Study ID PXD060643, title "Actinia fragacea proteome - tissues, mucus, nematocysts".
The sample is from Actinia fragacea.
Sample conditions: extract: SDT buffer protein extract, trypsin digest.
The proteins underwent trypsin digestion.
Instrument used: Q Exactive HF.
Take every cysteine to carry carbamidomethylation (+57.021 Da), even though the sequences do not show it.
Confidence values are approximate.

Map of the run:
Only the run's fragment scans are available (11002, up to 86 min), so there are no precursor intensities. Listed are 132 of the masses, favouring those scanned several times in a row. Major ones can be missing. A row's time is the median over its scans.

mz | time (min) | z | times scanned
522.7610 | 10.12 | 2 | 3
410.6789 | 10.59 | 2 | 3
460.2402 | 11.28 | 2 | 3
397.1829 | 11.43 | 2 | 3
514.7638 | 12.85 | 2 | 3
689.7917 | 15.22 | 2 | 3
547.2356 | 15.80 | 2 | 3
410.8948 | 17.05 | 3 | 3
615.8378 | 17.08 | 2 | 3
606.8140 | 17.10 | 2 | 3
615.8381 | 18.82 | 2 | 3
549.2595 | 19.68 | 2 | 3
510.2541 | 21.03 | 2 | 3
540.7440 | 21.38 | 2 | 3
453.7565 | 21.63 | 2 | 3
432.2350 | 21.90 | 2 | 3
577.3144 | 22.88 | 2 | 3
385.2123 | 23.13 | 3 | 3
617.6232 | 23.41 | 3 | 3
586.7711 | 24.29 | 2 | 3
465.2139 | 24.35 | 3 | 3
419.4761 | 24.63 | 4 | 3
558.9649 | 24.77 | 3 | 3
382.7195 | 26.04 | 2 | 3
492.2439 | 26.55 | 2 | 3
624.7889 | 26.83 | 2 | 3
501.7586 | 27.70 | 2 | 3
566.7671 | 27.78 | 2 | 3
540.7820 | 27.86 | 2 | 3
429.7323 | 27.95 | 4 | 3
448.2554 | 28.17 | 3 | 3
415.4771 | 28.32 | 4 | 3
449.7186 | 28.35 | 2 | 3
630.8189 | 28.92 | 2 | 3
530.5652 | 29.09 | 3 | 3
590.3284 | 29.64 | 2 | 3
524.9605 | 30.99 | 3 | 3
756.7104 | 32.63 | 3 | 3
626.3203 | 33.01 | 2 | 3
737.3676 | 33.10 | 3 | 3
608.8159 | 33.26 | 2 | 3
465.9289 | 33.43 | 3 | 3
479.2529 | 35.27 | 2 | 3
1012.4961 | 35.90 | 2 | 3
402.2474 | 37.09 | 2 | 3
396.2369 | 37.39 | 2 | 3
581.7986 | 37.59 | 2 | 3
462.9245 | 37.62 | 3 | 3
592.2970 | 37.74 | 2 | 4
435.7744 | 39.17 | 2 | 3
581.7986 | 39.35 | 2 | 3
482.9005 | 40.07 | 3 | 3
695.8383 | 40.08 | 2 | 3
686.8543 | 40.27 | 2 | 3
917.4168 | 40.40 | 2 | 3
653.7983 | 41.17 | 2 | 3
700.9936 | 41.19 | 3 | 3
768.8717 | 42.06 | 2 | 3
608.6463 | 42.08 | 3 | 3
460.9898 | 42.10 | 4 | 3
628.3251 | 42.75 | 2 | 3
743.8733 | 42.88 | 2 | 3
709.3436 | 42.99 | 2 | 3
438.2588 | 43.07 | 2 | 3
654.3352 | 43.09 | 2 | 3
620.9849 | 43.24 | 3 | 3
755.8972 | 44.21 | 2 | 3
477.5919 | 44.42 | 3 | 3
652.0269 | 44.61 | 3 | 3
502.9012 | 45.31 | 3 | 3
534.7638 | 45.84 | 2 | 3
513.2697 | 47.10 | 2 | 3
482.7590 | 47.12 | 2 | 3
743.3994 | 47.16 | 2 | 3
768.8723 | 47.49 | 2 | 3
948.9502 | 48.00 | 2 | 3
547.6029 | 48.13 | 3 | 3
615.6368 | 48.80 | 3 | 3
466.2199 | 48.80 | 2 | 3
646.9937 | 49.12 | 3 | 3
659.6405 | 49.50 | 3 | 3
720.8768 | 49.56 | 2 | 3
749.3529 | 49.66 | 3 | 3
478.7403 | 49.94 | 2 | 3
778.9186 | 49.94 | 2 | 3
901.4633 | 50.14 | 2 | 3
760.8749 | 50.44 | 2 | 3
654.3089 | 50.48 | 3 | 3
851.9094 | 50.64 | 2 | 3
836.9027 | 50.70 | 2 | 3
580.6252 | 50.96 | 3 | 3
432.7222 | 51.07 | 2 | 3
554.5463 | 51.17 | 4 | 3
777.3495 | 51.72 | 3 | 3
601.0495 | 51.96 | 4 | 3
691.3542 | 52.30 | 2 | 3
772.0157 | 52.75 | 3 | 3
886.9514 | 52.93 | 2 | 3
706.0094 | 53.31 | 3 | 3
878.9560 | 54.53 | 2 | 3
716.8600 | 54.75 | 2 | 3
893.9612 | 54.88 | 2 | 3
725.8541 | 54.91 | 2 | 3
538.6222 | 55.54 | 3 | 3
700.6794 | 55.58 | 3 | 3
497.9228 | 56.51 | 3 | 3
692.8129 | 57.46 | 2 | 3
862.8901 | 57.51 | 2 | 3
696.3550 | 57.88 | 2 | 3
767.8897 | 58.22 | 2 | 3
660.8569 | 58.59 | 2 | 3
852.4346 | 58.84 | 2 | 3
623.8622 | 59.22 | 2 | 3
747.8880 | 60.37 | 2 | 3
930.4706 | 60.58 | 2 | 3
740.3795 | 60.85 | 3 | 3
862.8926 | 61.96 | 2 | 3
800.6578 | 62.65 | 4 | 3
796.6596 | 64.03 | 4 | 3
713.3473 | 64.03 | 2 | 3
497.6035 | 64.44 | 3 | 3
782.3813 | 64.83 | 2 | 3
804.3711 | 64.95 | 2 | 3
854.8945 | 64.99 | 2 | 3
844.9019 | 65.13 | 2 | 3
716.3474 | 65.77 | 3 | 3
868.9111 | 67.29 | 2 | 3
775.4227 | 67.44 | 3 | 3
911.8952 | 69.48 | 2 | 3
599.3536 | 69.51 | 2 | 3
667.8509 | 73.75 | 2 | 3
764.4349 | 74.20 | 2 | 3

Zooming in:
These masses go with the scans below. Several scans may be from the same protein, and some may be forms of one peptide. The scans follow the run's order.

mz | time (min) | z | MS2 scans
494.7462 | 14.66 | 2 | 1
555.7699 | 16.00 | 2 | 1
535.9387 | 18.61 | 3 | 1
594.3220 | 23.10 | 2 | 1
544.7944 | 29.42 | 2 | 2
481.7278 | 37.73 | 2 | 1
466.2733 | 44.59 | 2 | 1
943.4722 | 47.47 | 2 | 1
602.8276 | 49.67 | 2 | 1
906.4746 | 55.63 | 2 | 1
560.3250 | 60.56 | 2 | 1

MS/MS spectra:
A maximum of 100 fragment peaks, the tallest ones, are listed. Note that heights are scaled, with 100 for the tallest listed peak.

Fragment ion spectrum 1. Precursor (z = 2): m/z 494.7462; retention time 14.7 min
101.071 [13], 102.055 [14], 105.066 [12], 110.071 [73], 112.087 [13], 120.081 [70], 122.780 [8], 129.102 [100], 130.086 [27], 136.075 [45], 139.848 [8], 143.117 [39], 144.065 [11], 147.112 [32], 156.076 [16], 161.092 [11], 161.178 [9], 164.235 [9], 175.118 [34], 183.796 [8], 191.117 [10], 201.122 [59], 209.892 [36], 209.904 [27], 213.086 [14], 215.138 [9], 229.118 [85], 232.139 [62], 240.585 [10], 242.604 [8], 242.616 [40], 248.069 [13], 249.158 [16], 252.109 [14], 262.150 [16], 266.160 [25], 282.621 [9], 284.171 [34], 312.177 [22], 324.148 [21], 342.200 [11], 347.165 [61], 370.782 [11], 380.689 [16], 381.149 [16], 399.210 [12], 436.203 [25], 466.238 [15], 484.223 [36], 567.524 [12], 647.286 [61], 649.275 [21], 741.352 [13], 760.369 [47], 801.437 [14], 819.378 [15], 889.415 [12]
Best match: VEIYHDGR - 99%
From: Deleted in malignant brain tumors 1 protein-like (LOC116288476, A0A6P8H6L4, Actinia tenebrosa)
Interpreted peaks: y1 175.118, y2 232.139, y3 347.165, y4 484.223, y4^2 242.616, y5 647.286, y5^2 324.148, y6 760.369, y6^2 380.689, y7 889.415, b2 229.118, b3 342.200, y7-H2O^2 436.203, a2 201.122, immonium E 102.055, immonium H 110.071, immonium R-NH3 112.087, immonium Y 136.075

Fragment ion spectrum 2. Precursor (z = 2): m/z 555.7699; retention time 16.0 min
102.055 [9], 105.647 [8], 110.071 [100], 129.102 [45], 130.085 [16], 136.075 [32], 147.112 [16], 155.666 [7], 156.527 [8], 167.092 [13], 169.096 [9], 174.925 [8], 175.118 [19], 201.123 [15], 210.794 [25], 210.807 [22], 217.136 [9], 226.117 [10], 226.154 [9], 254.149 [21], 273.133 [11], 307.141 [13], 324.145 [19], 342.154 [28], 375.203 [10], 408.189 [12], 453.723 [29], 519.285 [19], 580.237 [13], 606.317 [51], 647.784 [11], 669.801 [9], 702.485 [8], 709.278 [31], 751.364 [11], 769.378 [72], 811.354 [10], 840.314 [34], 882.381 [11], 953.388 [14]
Best match: no peptide assigned

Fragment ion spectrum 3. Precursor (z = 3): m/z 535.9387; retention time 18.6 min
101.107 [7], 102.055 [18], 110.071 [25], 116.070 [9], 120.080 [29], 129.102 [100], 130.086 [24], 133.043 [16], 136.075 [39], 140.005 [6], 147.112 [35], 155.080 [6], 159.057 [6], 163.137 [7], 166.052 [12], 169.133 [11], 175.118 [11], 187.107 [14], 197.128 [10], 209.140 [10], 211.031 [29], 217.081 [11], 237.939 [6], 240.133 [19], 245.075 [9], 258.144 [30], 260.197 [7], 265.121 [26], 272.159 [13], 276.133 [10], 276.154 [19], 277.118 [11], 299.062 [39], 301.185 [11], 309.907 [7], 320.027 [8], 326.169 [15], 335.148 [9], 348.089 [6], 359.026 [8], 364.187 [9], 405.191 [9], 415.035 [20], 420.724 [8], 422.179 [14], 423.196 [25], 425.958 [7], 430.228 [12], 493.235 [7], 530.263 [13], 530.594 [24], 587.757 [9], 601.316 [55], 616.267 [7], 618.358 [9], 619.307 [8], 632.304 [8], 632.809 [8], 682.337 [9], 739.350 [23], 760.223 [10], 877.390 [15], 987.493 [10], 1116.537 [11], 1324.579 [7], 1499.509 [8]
Best match: KDVFEEEKPVEEK - 99%
From: Titin-like isoform X1 (LOC116288816, A0A6P8H8G3, Actinia tenebrosa)
Interpreted peaks: y1 147.112, y2 276.154, y3 405.191, y5 601.316, y8 987.493, y9 1116.537, y10^2 632.304, y12^2 739.350, y12^3 493.235, b5 619.307, b7 877.390, y1-H2O 129.102, y1-NH3 130.086, y2-H2O 258.144, y7-H2O^2 420.724, b3-NH3 326.169, a1 101.107, prec-NH3^3 530.263, immonium E 102.055, immonium F 120.080, prec-NH3^3 isotope 530.594, y10^2 isotope 632.809

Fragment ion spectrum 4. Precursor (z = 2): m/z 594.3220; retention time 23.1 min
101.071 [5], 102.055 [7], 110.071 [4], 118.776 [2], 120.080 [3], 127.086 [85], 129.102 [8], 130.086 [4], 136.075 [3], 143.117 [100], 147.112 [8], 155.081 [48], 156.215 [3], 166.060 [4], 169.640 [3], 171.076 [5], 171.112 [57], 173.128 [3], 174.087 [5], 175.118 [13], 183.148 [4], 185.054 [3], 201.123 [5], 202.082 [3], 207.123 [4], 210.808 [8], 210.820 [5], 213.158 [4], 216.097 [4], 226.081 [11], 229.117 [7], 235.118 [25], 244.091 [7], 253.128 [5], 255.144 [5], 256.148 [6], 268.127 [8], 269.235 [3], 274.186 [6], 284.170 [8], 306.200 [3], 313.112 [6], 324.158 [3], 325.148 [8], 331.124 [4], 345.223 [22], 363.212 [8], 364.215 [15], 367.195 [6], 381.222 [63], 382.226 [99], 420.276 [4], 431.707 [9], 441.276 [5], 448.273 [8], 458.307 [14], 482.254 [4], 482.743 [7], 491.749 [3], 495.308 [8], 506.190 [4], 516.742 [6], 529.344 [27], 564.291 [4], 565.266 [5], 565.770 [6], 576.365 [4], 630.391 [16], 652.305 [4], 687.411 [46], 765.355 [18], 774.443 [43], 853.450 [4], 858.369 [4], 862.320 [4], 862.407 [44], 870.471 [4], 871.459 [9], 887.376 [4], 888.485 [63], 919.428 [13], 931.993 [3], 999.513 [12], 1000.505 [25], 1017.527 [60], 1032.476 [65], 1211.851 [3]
Best match: AVENSGTALAVR - 99%
From: Proteasome subunit alpha type (LOC116300544, A0A6P8IEI2, Actinia tenebrosa)
Interpreted peaks: y1 175.118, y2 274.186, y3 345.223, y4 458.307, y5 529.344, y6 630.391, y7 687.411, y8 774.443, y9 888.485, y10 1017.527, b2 171.112, y4-NH3 441.276, y9-H2O 870.471, y9-NH3 871.459, y10-H2O 999.513, y10-NH3 1000.505, a2 143.117, int NS-CO 174.087, int VE-CO 201.123, int NS 202.082, int EN-CO 216.097, int EN-H2O 226.081, int VE 229.117, int EN 244.091, int ENS-H2O 313.112, int ENS 331.124, immonium E 102.055

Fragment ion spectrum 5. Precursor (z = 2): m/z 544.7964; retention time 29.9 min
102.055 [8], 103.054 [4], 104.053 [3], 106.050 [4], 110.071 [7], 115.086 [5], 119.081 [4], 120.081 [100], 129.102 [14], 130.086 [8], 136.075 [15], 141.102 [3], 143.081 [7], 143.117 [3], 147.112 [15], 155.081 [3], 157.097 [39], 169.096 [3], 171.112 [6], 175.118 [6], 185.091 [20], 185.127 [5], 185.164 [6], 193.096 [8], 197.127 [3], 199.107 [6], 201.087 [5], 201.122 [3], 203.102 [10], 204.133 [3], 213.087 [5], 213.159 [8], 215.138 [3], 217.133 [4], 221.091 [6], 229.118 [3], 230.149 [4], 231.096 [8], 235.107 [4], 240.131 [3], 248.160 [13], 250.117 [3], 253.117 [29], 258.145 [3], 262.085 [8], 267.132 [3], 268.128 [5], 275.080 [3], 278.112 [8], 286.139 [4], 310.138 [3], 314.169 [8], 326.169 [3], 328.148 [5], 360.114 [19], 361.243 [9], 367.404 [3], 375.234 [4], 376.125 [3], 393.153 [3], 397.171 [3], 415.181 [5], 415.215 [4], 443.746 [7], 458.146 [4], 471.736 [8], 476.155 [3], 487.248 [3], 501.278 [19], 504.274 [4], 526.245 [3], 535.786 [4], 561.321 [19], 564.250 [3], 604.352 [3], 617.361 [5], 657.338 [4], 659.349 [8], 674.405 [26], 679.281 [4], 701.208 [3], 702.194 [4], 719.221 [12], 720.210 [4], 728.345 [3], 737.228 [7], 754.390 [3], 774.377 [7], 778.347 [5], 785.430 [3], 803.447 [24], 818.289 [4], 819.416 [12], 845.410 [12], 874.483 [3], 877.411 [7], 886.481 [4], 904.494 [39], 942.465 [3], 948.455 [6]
Best match: SPTEIAEITK - 99%
From: Uncharacterized protein LOC116290565 (LOC116290565, A0A6P8HLJ6, Actinia tenebrosa)
Interpreted peaks: y1 147.112, y2 248.160, y3 361.243, y5 561.321, y6 674.405, y7 803.447, y8 904.494, y9^2 501.278, b2 185.091, b3 286.139, b4 415.181, b7 728.345, b9 942.465, y1-H2O 129.102, y1-NH3 130.086, y2-H2O 230.149, y7-H2O 785.430, y8-H2O 886.481, y8-H2O^2 443.746, b3-H2O 268.128, b4-H2O 397.171, a2 157.097, a3 258.145, prec-H2O^2 535.786, int PTE-H2O 310.138, int EIA 314.169, int PTE 328.148, int TEIA 415.215, immonium E 102.055
Likely interfering peptide: AAESDLESLR, 2+, precursor 545.77. Ions: b2 143.081, y1 175.118, y3 375.234, y4 504.274, y5 617.361, y7 819.416, y8 948.455

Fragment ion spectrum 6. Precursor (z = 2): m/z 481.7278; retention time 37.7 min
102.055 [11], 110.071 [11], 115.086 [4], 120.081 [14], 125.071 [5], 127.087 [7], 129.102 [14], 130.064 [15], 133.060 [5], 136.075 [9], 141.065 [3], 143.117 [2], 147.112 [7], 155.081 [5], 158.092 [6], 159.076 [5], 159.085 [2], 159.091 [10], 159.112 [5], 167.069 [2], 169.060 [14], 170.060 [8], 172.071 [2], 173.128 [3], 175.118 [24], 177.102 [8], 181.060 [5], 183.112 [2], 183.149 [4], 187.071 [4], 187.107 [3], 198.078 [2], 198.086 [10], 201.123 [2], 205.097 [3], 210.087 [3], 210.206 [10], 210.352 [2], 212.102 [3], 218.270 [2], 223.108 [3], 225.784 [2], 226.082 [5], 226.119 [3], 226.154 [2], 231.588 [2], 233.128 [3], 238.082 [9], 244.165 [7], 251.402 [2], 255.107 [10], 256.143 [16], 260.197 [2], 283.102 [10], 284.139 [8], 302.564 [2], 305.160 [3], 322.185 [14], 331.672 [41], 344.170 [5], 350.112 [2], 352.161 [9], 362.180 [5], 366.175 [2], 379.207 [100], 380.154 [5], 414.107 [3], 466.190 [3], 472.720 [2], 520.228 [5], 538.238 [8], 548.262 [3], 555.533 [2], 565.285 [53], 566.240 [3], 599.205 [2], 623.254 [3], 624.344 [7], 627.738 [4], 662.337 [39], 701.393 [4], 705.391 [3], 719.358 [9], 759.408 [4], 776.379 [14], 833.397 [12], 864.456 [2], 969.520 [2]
Best match: no reliable match

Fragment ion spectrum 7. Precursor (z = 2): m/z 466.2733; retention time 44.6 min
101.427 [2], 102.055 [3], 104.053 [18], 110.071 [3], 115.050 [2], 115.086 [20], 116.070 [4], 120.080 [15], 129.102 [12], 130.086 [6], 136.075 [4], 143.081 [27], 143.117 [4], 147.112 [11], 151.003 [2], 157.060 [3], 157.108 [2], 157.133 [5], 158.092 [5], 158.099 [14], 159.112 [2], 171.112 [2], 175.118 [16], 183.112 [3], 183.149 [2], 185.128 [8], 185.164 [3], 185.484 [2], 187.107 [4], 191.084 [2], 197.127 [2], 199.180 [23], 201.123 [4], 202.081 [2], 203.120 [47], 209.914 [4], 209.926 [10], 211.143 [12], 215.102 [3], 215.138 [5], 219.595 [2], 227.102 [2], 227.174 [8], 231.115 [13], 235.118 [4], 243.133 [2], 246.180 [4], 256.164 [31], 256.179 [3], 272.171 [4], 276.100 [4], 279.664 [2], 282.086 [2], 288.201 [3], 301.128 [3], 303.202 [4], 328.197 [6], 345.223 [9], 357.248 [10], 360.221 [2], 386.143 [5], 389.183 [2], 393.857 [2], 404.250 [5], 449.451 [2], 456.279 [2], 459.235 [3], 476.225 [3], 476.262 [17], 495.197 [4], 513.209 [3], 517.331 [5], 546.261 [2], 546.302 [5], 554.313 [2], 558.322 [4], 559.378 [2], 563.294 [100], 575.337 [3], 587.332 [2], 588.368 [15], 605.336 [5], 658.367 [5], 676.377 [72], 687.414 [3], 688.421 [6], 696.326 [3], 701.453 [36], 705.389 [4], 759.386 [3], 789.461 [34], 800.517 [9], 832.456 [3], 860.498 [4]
Best match: AALLSMGIR - 75%
Interpreted peaks: y1 175.118, y2 288.201, y3 345.223, y4 476.262, y5 563.294, y6 676.377, y7 789.461, y8 860.498, b2 143.081, b3 256.164, b5 456.279, y1-H2O 157.108, y1-NH3 158.092, y3-NH3 328.197, y4-NH3 459.235, y6-H2O 658.367, a2 115.086, int GI-CO 143.117, int AL-CO 157.133, int GI 171.112, int LS-H2O 183.112, int AL 185.128, int LL-CO 199.180, int LS 201.123, int LL 227.174, int SMG 276.100, int LSMG 389.183, immonium M 104.053

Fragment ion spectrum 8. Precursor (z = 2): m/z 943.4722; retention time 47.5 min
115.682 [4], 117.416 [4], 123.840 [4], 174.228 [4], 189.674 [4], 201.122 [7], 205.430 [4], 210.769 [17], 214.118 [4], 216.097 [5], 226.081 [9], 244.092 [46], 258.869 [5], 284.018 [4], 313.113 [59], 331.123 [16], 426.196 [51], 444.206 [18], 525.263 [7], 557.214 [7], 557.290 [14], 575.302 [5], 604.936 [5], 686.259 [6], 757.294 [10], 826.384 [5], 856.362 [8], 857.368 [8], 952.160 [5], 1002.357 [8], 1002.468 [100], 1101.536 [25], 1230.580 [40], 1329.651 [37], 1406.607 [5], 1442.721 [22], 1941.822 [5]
Best match: NESIIVEVPSNEEEAVK - 99%
From: Titin-like isoform X1 (LOC116288816, A0A6P8H8G3, Actinia tenebrosa)
Interpreted peaks: y5 575.302, y9 1002.468, y10 1101.536, y11 1230.580, y12 1329.651, y13 1442.721, b2 244.092, b3 331.123, b4 444.206, b5 557.290, b2-H2O 226.081, b3-H2O 313.113, b4-H2O 426.196, a2 216.097, int SI 201.122, int PSNEE 557.214, int PSNEEE 686.259

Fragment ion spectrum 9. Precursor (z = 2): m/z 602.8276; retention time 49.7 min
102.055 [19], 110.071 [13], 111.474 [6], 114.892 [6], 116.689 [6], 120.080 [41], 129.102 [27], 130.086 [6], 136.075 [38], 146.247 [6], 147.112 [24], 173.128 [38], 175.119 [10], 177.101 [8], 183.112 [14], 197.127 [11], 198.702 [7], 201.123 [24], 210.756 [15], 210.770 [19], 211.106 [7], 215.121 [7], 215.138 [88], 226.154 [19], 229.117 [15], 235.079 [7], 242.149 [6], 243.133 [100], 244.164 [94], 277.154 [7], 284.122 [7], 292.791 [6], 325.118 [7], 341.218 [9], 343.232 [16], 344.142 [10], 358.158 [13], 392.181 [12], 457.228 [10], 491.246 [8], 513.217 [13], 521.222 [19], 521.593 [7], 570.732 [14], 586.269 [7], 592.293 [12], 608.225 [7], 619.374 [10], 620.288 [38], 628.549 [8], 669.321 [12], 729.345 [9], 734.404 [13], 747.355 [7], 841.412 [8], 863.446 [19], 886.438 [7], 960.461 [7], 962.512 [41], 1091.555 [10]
Best match: IEVEDLYVPK - 99%
From: peptidylprolyl isomerase (LOC116290140, A0A6P8HK74, Actinia tenebrosa)
Interpreted peaks: y1 147.112, y2 244.164, y3 343.232, y5 619.374, y6 734.404, y7 863.446, y8 962.512, y9 1091.555, b2 243.133, b5 586.269, y1-H2O 129.102, y1-NH3 130.086, y2-H2O 226.154, a2 215.138, int VP 197.127, int EV-CO 201.123, int EV-H2O 211.106, int EV 229.117, int LY 277.154, int VED 344.142, int EVE 358.158, int DLY 392.181, int VEDL 457.228, int DLYV 491.246, int EDLY 521.222, immonium E 102.055, immonium Y 136.075

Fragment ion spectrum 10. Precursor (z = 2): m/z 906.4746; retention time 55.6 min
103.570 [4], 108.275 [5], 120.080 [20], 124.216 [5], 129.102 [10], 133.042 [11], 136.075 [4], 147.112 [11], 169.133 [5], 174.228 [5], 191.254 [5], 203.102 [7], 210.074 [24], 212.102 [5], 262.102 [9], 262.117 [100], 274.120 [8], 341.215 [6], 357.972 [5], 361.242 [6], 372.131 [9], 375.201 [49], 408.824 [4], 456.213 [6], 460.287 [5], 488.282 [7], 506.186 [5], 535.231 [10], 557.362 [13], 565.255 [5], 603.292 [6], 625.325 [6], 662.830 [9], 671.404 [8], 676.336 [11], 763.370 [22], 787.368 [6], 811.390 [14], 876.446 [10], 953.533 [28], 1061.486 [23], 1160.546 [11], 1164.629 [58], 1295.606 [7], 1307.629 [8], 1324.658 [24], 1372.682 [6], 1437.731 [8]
Best match: FNIICPNPANNPVTIK - 99%
From: Ephrin-B1-like (LOC116302622, A0A6P8ILX1, Actinia tenebrosa)
Interpreted peaks: y1 147.112, y3 361.242, y5 557.362, y6 671.404, y9 953.533, y11 1164.629, y12 1324.658, y12^2 662.830, y13 1437.731, b2 262.117, b3 375.201, b4 488.282, y1-H2O 129.102, y12-NH3 1307.629, a4 460.287, int PN 212.102, int IC 274.120, int NII 341.215, int CPN 372.131, immonium F 120.080, immonium C(cam) 133.042

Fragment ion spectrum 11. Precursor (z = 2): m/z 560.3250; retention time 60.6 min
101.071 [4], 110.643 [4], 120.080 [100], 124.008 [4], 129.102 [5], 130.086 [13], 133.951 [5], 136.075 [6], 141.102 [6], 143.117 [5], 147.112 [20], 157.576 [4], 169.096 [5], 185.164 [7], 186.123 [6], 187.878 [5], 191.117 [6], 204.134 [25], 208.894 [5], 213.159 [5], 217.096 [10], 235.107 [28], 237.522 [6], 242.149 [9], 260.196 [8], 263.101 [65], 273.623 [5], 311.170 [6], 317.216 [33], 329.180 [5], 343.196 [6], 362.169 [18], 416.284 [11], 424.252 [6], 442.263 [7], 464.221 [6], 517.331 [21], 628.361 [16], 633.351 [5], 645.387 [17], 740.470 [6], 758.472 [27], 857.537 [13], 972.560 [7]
Best match: unassigned

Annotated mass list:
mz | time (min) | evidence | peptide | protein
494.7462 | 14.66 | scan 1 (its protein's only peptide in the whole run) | VEIYHDGR | Deleted in malignant brain tumors 1 protein-like (A0A6P8H6L4) (rests on one peptide)
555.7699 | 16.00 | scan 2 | unknown | -
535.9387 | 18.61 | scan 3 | KDVFEEEKPVEEK | Titin-like isoform X1 (A0A6P8H8G3)
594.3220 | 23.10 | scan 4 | AVENSGTALAVR | Proteasome subunit alpha type (A0A6P8IEI2)
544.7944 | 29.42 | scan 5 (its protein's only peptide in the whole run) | SPTEIAEITK | Uncharacterized protein LOC116290565 (A0A6P8HLJ6) (rests on one peptide)
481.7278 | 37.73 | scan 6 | unknown | -
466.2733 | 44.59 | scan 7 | AALLSMGIR (uncertain) | -
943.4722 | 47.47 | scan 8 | NESIIVEVPSNEEEAVK | Titin-like isoform X1 (A0A6P8H8G3)
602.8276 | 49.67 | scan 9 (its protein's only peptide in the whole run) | IEVEDLYVPK | peptidylprolyl isomerase (A0A6P8HK74) (rests on one peptide)
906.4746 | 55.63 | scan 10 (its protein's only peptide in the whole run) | FNIICPNPANNPVTIK | Ephrin-B1-like (A0A6P8ILX1) (rests on one peptide)
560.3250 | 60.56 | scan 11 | unknown | -

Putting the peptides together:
- Scans 3 and 8: 2 peptides of Titin-like isoform X1 (LOC116288816, A0A6P8H8G3, Actinia tenebrosa). These scans cover residues 848-864 and 944-956 of its 1176 residues.